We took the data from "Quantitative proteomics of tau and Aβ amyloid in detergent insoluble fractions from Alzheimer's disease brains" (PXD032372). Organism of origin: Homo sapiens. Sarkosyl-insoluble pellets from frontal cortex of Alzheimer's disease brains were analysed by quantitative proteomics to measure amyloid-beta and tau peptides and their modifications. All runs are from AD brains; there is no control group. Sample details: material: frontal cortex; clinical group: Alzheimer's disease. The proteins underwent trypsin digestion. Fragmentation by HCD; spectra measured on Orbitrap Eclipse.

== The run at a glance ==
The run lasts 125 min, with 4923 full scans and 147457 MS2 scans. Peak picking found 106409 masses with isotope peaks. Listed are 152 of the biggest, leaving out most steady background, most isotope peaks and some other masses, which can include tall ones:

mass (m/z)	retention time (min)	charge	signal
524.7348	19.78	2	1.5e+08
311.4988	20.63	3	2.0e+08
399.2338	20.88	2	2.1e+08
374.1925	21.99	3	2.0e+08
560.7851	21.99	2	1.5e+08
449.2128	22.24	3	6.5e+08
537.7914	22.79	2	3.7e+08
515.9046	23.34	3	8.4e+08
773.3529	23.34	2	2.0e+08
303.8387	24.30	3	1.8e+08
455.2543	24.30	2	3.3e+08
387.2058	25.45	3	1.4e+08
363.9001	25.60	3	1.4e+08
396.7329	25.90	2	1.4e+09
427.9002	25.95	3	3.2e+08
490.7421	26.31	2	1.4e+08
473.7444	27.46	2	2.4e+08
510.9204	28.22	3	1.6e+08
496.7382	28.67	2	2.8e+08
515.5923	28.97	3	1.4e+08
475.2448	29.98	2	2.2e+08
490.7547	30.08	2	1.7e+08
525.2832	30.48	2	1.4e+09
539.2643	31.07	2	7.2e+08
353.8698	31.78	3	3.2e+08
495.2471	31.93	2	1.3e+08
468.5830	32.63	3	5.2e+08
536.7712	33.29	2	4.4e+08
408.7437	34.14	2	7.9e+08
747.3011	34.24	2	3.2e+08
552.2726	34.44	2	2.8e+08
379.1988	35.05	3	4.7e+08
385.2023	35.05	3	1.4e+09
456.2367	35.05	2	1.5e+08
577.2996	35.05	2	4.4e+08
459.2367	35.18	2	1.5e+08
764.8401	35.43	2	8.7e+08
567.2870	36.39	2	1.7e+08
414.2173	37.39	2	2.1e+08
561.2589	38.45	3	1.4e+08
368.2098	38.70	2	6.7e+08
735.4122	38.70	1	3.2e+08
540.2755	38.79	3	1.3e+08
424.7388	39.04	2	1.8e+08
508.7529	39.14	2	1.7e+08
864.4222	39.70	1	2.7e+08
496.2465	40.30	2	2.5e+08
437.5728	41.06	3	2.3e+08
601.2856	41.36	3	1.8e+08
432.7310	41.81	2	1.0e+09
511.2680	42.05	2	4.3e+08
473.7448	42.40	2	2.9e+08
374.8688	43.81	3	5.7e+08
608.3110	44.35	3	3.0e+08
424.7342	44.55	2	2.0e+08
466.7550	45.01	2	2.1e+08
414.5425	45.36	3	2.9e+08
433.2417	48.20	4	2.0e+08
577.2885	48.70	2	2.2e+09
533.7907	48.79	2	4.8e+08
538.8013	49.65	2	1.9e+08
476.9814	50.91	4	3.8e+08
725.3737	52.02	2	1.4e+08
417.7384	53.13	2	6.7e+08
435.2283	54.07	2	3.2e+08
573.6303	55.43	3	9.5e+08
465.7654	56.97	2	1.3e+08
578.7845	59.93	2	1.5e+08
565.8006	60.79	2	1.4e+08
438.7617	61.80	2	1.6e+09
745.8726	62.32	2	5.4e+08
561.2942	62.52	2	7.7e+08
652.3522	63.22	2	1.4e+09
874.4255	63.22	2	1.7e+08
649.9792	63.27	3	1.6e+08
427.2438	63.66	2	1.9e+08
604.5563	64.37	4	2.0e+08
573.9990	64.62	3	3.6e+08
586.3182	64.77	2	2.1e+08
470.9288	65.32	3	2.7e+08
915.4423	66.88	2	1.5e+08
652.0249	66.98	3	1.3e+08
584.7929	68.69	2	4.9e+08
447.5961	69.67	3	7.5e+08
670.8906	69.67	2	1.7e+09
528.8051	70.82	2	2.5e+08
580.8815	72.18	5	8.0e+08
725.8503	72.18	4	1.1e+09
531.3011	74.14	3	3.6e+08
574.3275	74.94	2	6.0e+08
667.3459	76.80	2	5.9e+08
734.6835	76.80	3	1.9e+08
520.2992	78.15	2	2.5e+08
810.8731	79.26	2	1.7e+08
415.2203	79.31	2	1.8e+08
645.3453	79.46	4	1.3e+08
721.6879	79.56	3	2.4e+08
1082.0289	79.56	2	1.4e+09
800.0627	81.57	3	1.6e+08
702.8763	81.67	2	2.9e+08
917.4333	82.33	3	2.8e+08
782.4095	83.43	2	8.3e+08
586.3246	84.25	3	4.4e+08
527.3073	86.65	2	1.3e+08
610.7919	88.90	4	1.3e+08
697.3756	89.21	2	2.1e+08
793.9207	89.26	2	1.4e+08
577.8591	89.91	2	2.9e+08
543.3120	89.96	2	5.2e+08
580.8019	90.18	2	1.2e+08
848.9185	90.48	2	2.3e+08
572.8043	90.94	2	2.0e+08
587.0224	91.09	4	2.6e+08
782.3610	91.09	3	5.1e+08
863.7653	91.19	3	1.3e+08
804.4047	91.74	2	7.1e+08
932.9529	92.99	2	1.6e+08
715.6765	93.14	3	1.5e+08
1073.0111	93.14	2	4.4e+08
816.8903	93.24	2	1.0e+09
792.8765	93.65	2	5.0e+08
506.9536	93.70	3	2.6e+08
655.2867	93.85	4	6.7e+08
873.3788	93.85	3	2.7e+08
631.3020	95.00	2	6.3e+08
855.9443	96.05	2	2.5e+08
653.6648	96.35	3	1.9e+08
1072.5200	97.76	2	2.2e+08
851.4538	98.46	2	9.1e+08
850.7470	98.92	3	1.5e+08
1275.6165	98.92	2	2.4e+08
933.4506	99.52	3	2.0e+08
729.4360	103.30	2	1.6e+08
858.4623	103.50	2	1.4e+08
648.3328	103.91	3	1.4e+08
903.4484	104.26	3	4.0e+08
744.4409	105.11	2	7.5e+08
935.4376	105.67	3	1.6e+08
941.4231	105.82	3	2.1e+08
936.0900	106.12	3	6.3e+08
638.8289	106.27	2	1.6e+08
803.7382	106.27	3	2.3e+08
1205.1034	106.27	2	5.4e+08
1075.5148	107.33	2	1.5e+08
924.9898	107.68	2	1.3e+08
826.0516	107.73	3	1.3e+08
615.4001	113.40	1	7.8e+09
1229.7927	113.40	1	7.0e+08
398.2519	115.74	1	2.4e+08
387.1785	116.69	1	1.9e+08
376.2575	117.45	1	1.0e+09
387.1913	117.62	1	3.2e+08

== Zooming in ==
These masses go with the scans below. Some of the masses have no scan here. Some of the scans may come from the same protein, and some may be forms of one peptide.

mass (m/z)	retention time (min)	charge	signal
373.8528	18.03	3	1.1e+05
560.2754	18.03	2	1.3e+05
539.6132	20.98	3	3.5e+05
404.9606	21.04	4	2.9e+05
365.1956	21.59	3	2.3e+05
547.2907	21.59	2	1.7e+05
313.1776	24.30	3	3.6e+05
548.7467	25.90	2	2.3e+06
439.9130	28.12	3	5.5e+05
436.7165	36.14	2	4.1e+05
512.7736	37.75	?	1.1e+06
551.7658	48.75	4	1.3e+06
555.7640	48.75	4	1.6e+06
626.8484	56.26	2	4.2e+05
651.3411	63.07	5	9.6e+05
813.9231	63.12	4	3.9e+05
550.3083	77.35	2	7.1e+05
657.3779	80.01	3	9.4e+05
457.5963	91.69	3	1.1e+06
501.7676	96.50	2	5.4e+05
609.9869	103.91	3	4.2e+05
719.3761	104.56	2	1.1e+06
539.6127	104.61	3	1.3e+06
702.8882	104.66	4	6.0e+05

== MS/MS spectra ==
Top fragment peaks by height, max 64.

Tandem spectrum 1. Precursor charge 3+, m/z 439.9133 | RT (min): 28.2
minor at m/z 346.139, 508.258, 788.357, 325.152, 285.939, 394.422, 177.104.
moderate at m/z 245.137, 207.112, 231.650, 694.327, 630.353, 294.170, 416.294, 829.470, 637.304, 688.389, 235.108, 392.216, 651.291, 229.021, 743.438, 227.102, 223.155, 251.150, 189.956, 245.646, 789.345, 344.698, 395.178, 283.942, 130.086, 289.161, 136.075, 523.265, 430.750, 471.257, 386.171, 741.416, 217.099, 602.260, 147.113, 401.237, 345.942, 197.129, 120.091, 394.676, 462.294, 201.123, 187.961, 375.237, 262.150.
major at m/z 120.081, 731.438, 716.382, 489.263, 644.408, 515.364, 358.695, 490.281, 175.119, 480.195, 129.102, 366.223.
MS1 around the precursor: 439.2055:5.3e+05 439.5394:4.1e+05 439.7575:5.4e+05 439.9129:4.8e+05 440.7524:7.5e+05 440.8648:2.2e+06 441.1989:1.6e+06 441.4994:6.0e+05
Call: HRPVPEIPGSTK (confidence 99%)
Annotated peaks: {"y1-H2O": 129.102, "y1-NH3": 130.086, "y1": 147.113, "y5++": 245.137, "b4++": 245.646, "b2": 294.170, "b6++": 358.695, "y4": 392.216, "a4": 462.294, "y5-H2O": 471.257, "y5": 489.263, "b4": 490.281, "a6": 688.389, "b6": 716.382, "b7": 829.470}
Likely co-fragmented peptide: FSEVLKR (2+), giving y1 175.119, b2 235.108, y3 416.294, y4 515.364, y5 644.408, y6 731.438

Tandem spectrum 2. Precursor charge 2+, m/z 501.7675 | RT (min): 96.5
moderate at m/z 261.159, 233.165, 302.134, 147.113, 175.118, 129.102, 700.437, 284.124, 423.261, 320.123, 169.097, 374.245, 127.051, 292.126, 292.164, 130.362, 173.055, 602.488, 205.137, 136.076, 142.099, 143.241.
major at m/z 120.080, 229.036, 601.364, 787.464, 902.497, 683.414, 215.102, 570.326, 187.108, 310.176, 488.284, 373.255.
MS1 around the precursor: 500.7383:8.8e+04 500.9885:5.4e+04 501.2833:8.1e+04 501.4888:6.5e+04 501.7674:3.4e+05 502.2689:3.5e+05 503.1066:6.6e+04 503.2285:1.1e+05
Call: DGFLFLYK (confidence 99%)
Annotated peaks: {"imm F": 120.080, "y1-H2O": 129.102, "imm Y": 136.076, "y1": 147.113, "b2": 173.055, "a3": 292.126, "y2-H2O": 292.164, "y2": 310.176, "b3": 320.123, "internal LFL": 374.245, "y3": 423.261, "y4": 570.326, "y5": 683.414}
Likely co-fragmented peptide: DVSVAELLR (2+), giving y1 175.118, b2 215.102, b3 302.134, y5 601.364, y6 700.437, y7 787.464

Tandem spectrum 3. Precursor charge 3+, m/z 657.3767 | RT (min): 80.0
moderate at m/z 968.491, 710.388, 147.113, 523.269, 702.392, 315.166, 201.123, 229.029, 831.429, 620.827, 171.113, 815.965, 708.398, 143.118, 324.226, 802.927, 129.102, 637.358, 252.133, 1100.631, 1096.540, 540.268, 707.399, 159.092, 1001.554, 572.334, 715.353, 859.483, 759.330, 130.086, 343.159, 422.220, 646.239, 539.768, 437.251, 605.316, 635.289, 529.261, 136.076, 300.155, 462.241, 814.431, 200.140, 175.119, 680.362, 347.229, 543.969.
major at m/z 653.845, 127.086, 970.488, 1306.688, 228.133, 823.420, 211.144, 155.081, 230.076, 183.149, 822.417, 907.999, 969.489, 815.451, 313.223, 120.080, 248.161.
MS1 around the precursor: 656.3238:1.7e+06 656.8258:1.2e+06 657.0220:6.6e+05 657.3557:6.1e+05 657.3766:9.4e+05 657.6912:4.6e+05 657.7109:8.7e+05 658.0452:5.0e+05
Call: IGGLPLIPIQHEGNATLAR (confidence 99%)
Annotated peaks: {"a2": 143.118, "b2": 171.113, "y1": 175.119, "a3": 200.140, "b3": 228.133, "internal LPL": 324.226, "y10-H2O++": 539.768, "y10-NH3++": 540.268, "y11++": 605.316, "y12++": 653.845, "y7": 702.392, "y13++": 710.388, "y15++": 815.451, "y8": 831.429, "y9": 968.491, "y10": 1096.540, "y12": 1306.688}
Likely co-fragmented peptide: GGDLFDAITSSTK (2+), giving y1 147.113, b3 230.076, y2 248.161, b4 343.159, y4 422.220, y5 523.269, y8 822.417, y9 969.489

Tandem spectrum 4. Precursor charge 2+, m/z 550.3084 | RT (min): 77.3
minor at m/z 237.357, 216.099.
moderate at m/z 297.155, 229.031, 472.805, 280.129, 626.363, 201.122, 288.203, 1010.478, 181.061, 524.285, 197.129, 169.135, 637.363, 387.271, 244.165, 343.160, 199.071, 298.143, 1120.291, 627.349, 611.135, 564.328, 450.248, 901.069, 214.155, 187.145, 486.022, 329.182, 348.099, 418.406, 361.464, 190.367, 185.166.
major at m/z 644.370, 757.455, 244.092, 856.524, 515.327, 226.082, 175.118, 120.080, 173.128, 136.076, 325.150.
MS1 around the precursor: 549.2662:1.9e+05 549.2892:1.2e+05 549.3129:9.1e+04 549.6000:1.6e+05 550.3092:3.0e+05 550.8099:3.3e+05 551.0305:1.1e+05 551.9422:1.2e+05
Call: ENVLEQVLR (confidence 99%)
Annotated peaks: {"y1": 175.118, "a2": 216.099, "b2-H2O": 226.082, "b2": 244.092, "y2": 288.203, "b3-H2O": 325.150, "b3": 343.160, "y3": 387.271, "y4": 515.327, "y5-H2O": 626.363, "y5-NH3": 627.349, "y5": 644.370, "y6": 757.455, "y7": 856.524}

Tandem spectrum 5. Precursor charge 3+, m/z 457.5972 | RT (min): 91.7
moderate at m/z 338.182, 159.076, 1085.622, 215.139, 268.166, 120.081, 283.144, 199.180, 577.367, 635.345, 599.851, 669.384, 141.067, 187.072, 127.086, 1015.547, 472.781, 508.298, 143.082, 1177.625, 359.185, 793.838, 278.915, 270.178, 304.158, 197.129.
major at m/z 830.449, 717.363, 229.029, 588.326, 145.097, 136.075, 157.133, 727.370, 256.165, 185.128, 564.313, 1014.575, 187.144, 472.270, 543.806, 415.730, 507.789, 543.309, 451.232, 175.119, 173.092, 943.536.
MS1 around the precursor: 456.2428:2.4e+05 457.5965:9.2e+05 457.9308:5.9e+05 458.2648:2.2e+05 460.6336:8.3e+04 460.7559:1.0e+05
Call: ATLAAIIEHLYR (confidence 99%)
Annotated peaks: {"imm Y": 136.075, "internal AA": 143.082, "a2": 145.097, "internal LA-CO": 157.133, "b2": 173.092, "y1": 175.119, "internal LA": 185.128, "internal TL-CO": 187.144, "internal TL-H2O": 197.129, "internal TL": 215.139, "internal LAA": 256.165, "b3-H2O": 268.166, "y2": 338.182, "y5++": 359.185, "y6++": 415.730, "y7++": 472.270, "y8++": 507.789, "b10-H2O++": 508.298, "y9++": 543.309, "y9++ 13C": 543.806, "y4": 588.326, "y10++": 599.851, "y5": 717.363, "y6": 830.449, "y7": 943.536, "y8": 1014.575, "y9": 1085.622}

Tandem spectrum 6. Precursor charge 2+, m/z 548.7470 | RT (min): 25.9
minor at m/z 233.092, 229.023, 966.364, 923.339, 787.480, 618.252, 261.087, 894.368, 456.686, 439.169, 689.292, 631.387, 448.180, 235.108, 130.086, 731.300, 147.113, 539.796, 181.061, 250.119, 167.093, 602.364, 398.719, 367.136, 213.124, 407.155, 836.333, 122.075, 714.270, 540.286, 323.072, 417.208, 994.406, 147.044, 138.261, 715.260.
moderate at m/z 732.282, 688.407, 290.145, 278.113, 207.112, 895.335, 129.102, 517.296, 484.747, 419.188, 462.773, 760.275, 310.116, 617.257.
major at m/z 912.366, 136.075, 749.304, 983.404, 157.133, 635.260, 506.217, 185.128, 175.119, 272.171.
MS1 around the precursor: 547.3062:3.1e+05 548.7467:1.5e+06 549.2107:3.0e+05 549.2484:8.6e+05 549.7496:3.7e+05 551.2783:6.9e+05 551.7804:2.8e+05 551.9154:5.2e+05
Call: LAYNESEDR (confidence 99%)
Annotated peaks: {"imm Y": 136.075, "a2": 157.133, "y1": 175.119, "b2": 185.128, "internal AY-CO": 207.112, "internal AY": 235.108, "internal YN-CO": 250.119, "internal YN": 278.113, "y2": 290.145, "internal YNE": 407.155, "y3": 419.188, "y7++": 456.686, "y4": 506.217, "y5-H2O": 617.257, "y5": 635.260, "y6-H2O": 731.300, "y6-NH3": 732.282, "y6": 749.304, "y7-NH3": 895.335, "y7": 912.366, "y8": 983.404}

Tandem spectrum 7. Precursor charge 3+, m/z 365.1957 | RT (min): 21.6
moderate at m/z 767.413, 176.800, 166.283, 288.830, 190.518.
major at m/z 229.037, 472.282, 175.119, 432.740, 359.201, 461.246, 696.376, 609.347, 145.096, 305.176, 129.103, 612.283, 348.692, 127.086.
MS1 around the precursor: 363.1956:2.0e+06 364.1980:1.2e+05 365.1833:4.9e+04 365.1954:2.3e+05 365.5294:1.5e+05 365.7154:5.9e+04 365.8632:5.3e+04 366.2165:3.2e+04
Call: ATGPASHISPR (confidence 99%)
Annotated peaks: {"a2": 145.096, "y1": 175.119, "y8+++": 288.830, "y5++": 305.176, "y6++": 348.692, "y3": 359.201, "y8++": 432.740, "y9++": 461.246, "y4": 472.282, "y5": 609.347, "y6": 696.376, "y7": 767.413}

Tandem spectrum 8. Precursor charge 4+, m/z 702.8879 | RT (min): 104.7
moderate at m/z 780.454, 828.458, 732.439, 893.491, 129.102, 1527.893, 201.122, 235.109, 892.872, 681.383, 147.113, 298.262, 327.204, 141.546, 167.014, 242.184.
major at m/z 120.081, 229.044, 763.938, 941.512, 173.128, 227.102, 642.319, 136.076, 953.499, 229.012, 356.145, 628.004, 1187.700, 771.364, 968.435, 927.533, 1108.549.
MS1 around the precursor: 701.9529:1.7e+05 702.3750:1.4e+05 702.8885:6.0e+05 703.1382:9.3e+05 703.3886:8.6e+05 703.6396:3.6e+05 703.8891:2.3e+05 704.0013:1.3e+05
Call: IKNEPVVFPEEPEISEELKDLILK (confidence 90%)
Annotated peaks: {"imm F": 120.081, "y1-H2O": 129.102, "y1": 147.113, "b2": 242.184, "internal PEE": 356.145, "y16+++": 628.004, "b6": 681.383, "y13++": 763.938, "b7": 780.454, "y14++": 828.458, "b8": 927.533, "y16++": 941.512, "y10": 1187.700}

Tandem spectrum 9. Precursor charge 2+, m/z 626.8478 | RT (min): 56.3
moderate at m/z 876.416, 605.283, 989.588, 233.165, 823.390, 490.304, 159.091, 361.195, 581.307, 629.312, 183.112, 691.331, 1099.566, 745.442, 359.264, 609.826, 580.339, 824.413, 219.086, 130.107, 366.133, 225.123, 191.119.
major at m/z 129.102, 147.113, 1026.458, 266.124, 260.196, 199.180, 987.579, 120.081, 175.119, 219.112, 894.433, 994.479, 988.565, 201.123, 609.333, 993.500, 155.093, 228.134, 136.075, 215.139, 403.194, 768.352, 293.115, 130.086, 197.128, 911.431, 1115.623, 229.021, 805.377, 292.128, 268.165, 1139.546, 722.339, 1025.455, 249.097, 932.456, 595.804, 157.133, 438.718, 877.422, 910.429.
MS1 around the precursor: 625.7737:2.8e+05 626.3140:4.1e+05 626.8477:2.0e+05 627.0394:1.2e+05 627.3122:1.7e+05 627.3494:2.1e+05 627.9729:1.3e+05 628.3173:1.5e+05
Call: HQLEDVTAVLK (confidence 99%)
Annotated peaks: {"y1-H2O": 129.102, "y1-NH3": 130.086, "y1": 147.113, "b2-NH3": 249.097, "y2": 260.196, "b2": 266.124, "y3": 359.264, "b3-H2O": 361.195, "b7-H2O++": 403.194, "b8-H2O++": 438.718, "b6": 722.339, "y7": 745.442, "b7-H2O": 805.377, "b7": 823.390, "b8-H2O": 876.416, "b8-H2O 13C": 877.422, "b8": 894.433, "y9": 987.579, "b9": 993.500, "y10": 1115.623}

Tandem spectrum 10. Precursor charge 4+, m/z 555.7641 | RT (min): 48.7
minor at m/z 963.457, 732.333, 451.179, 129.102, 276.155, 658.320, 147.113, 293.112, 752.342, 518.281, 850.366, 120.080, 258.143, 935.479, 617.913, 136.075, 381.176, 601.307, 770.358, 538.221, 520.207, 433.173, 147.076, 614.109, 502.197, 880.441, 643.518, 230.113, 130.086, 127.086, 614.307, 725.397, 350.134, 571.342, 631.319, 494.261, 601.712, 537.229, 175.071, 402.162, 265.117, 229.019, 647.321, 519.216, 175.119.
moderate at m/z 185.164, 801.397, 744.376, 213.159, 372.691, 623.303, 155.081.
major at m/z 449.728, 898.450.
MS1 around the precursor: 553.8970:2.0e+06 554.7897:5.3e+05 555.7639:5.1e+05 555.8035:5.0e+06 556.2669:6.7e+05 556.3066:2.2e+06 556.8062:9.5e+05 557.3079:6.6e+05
Call: KGPVM(ox)EVPC(cam)DKPFSEEQAR (confidence 60%)
Annotated peaks: {"imm F": 120.080, "y1": 175.119, "b6": 658.320, "y12++": 732.333, "y8": 963.457}
Likely co-fragmented peptide: LVPGPELEEK (2+), giving y1 147.113, b2 213.159, y2 276.155, y4 518.281, y5 647.321, y6 744.376, y7 801.397, y8 898.450

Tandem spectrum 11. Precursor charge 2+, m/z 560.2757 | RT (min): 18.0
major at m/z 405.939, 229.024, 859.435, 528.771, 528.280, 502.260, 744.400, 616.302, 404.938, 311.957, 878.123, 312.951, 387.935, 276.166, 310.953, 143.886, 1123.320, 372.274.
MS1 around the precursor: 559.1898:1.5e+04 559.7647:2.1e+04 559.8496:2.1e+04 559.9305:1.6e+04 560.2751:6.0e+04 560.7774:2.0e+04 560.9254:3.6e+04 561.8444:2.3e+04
Call: M(ox)LDKNPETR (confidence 99%)
Annotated peaks: {"y2": 276.166, "y4": 502.260, "precursor-CH4SO++": 528.280, "y5": 616.302, "y6": 744.400, "y7": 859.435}

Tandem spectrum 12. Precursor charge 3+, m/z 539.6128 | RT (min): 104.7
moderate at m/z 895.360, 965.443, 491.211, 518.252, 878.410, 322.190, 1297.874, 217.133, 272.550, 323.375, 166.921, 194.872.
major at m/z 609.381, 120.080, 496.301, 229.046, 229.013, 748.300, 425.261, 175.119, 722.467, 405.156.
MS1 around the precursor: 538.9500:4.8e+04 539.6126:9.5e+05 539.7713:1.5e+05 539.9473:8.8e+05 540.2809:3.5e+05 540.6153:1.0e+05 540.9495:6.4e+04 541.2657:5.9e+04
Call: C(cam)PFIDDFILALHR (confidence 99%)
Annotated peaks: {"imm F": 120.080, "y1": 175.119, "internal ALH": 322.190, "b3": 405.156, "y3": 425.261, "internal FIDD": 491.211, "y4": 496.301, "b4": 518.252, "y5": 609.381, "y6": 722.467, "b6": 748.300, "b7": 895.360}

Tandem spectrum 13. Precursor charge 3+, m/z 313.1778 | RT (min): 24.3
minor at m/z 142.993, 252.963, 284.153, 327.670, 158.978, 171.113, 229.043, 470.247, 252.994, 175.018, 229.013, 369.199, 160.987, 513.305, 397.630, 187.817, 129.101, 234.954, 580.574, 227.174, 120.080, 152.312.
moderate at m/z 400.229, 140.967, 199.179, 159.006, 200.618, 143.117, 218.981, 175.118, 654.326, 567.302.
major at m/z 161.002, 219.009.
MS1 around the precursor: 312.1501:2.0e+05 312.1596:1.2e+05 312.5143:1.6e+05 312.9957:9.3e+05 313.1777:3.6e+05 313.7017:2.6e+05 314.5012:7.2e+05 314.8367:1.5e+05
Call: IGISPTGHR (confidence 99%)
Annotated peaks: {"a2": 143.117, "b2": 171.113, "y1": 175.118, "y5++": 284.153, "y6++": 327.670, "y3": 369.199, "y4": 470.247, "y5": 567.302, "y6": 654.326}

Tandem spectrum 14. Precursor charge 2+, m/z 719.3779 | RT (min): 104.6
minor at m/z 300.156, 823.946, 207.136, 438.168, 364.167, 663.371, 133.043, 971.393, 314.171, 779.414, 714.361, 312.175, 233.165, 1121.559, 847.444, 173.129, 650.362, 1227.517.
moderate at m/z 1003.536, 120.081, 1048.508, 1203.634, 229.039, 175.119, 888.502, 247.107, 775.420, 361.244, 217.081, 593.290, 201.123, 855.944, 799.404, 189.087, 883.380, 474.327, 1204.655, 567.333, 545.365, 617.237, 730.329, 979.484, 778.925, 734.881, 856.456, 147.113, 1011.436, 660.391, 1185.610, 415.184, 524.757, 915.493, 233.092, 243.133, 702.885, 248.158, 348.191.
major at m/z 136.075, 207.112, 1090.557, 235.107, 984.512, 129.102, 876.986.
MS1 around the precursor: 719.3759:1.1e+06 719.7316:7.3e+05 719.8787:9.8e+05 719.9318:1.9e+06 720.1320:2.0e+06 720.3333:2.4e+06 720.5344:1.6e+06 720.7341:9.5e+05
Call: SFLSDIDDALLTK (confidence 99%)
Annotated peaks: {"imm F": 120.081, "y1-H2O": 129.102, "y1": 147.113, "a2": 207.112, "b2": 235.107, "y2": 248.158, "internal DAL": 300.156, "b3": 348.191, "y3": 361.244, "internal IDDA": 415.184, "y4": 474.327, "y5": 545.365, "y6": 660.391, "y7": 775.420, "y8": 888.502, "y9": 1003.536, "y10": 1090.557, "y11": 1203.634}

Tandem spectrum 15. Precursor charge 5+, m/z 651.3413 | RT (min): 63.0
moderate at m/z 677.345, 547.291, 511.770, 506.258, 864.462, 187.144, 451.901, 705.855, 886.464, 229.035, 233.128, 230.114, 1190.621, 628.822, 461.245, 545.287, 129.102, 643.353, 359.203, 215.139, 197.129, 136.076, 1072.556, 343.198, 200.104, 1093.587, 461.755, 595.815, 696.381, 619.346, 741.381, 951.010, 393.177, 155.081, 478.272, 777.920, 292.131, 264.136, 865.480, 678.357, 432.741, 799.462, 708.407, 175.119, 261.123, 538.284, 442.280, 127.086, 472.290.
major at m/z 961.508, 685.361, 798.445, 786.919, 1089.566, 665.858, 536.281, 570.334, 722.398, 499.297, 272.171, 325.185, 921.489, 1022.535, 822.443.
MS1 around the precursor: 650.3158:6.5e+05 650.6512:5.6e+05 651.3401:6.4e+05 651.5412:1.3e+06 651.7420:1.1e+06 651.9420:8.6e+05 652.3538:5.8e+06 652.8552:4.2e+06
Against scan 7, the neutral mass is about 2159.10 Da heavier. The peaks in common include scan 7's y1, y3, y4, y6, y8++ and y9++.
Call: KLSLQERPAGSYLEAQAGPYATGPASHISPR (confidence 99%)
Annotated peaks: {"imm Y": 136.076, "y1": 175.119, "internal ATG": 230.114, "y2": 272.171, "y3": 359.203, "internal YATG": 393.177, "y8++": 432.741, "y13+++": 451.901, "y9++": 461.245, "y4": 472.290, "y10++": 511.770, "y11-H2O++": 538.284, "y11++": 547.291, "y12++": 628.822, "b12++": 665.858, "y13++": 677.345, "y6-H2O": 678.357, "y6": 696.381, "y14++": 705.855, "b13++": 722.398, "y15++": 741.381, "b14-H2O++": 777.920, "b14++": 786.919, "b15++": 822.443, "y8": 864.462, "b16++": 886.464, "y9": 921.489, "y10": 1022.535, "y11": 1093.587}

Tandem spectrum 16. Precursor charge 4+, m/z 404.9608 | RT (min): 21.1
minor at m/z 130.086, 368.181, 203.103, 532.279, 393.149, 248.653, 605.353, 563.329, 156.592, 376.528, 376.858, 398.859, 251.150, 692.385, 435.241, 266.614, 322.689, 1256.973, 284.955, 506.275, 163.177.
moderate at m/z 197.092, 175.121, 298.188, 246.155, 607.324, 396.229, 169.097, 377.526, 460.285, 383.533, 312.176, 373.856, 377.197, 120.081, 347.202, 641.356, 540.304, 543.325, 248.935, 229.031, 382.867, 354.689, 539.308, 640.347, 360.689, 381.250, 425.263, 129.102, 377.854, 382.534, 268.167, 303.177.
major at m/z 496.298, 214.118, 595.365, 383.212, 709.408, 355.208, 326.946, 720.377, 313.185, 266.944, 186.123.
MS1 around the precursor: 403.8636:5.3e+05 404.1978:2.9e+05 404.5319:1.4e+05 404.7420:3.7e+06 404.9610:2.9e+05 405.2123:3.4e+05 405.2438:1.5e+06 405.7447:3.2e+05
Same neutral mass as scan 12, at another charge, but 84 min earlier. Recurring here: that scan's y1, y3 and y4.
Call: C(cam)PFIDDFILALHR (confidence 90%)
Annotated peaks: {"imm F": 120.081, "y2++": 156.592, "y1": 175.121, "y4++": 248.653, "y2": 312.176, "y3": 425.263, "y4": 496.298, "y12-NH3++": 720.377}
Likely co-fragmented peptide: VNVIHAR (2+), giving b2 214.118, y2 246.155, b3 313.185, y3 383.212, b5 563.329, y5 595.365, y6 709.408

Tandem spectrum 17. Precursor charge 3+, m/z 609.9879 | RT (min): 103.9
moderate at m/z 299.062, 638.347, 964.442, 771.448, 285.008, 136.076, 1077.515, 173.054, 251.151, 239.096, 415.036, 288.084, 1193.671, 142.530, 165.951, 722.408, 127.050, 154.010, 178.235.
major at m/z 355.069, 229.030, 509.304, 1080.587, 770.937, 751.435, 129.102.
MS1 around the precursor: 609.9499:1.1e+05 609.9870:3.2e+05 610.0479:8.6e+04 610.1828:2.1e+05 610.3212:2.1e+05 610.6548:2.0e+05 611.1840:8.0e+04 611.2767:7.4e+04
Call: N(deam)GDPLHISELLESFKK (confidence 98%)
Annotated peaks: {"y1-H2O": 129.102, "b2": 173.054, "b3": 288.084, "y4": 509.304, "y5": 638.347, "y12++": 722.408, "y6": 751.435, "y13++": 770.937, "b9": 964.442, "b10": 1077.515, "y9": 1080.587, "y10": 1193.671}

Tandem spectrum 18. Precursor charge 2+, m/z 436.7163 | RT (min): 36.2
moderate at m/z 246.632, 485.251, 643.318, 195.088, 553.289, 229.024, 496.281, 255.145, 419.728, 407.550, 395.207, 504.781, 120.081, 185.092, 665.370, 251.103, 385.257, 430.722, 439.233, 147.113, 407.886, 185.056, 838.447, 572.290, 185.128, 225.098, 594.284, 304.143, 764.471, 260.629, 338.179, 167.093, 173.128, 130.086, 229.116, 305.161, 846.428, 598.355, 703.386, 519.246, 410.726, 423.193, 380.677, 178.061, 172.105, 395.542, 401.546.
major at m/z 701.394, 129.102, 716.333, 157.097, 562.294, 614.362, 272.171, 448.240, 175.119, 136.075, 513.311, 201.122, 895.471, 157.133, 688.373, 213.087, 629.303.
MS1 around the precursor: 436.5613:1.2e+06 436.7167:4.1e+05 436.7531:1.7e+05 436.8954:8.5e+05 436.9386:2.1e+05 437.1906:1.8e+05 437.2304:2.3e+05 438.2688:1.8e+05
Call: GVSGSYFR (confidence 99%)
Annotated peaks: {"imm F": 120.081, "a2": 129.102, "imm Y": 136.075, "b2": 157.097, "y1": 175.119, "y2-NH3": 305.161, "y3": 485.251, "y5": 629.303, "y6": 716.333}
Likely co-fragmented peptide: SPDLGHSTQIPR (3+), giving b2 185.092, y2 272.171, y3 385.257, y4 513.311, y5 614.362, y6 701.394, y7 838.447, y8 895.471

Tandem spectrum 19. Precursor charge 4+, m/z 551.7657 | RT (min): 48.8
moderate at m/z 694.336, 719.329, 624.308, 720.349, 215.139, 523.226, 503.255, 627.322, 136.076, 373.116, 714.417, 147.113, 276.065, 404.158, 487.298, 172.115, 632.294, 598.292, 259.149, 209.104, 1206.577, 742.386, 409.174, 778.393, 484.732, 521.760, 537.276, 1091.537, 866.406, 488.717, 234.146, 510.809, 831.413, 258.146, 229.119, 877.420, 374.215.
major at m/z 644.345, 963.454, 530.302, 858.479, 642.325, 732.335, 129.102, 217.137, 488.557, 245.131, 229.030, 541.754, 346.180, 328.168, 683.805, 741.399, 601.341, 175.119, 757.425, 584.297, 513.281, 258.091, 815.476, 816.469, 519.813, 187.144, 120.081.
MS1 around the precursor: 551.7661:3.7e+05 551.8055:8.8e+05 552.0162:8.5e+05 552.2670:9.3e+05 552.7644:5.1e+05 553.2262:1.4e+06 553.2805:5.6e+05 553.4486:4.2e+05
Call: KGPVMEVPC(cam)DKPFSEEQAR (confidence 99%)
Annotated peaks: {"imm F": 120.081, "y1": 175.119, "internal PVM": 328.168, "internal PC(cam)D": 373.116, "y3": 374.215, "internal C(cam)DK": 404.158, "y12+++": 488.557, "y4": 503.255, "b5": 513.281, "y9-H2O++": 537.276, "b6-H2O": 624.308, "y5": 632.294, "b6": 642.325, "y11++": 683.805, "y6": 719.329, "y12++": 732.335, "b7": 741.399, "y7": 866.406, "y8": 963.454, "y9": 1091.537, "y10": 1206.577}

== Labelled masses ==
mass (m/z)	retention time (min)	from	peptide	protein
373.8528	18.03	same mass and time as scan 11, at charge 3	M(ox)LDKNPETR	CAMKK1
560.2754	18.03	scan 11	M(ox)LDKNPETR	CAMKK1
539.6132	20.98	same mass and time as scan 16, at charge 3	C(cam)PFIDDFILALHR	CAMKK1
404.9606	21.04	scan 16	C(cam)PFIDDFILALHR	CAMKK1
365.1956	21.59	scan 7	ATGPASHISPR	CAMKK1
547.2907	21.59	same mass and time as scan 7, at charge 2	ATGPASHISPR	CAMKK1
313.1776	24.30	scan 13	IGISPTGHR	ARAP2
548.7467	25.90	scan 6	LAYNESEDR	CAMKK1
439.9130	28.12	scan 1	HRPVPEIPGSTK	ARAP2
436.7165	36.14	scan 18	GVSGSYFR	ARAP2
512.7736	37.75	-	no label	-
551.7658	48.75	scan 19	KGPVMEVPC(cam)DKPFSEEQAR	CAMKK1
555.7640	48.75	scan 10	KGPVM(ox)EVPC(cam)DKPFSEEQAR (uncertain)	CAMKK1, if the peptide is right
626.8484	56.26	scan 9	HQLEDVTAVLK	ARAP2
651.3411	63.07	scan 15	KLSLQERPAGSYLEAQAGPYATGPASHISPR	CAMKK1
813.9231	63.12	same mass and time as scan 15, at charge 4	KLSLQERPAGSYLEAQAGPYATGPASHISPR	CAMKK1
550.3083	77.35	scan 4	ENVLEQVLR	ARAP2
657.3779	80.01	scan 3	IGGLPLIPIQHEGNATLAR	ARAP2
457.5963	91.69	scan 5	ATLAAIIEHLYR	ARAP2
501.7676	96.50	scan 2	DGFLFLYK	ARAP2
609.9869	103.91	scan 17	N(deam)GDPLHISELLESFKK	ARAP2
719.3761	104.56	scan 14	SFLSDIDDALLTK	ARAP2
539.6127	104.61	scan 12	C(cam)PFIDDFILALHR	CAMKK1
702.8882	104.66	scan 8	IKNEPVVFPEEPEISEELKDLILK	CAMKK1

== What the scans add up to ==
- Scans 1, 2, 3, 4, 5, 9, 13, 14, 17 and 18: 10 peptides of Arf-GAP with Rho-GAP domain, ANK repeat and PH domain-containing protein 2 (ARAP2, Q8WZ64). These scans cover residues 49-57, 286-305, 1153-1168, 1180-1203, 1238-1249, 1393-1401, 1465-1472 and 1559-1577 of its 1704 residues.
- Scans 6, 7, 8, 11, 12, 15, 16 and 19: 7 peptides of Calcium/calmodulin-dependent protein kinase kinase 1 (CAMKK1, Q8N5S9). These scans cover residues 72-102, 144-152, 235-253, 351-363 and 365-397 of its 505 residues. Scan 10 may belong here too.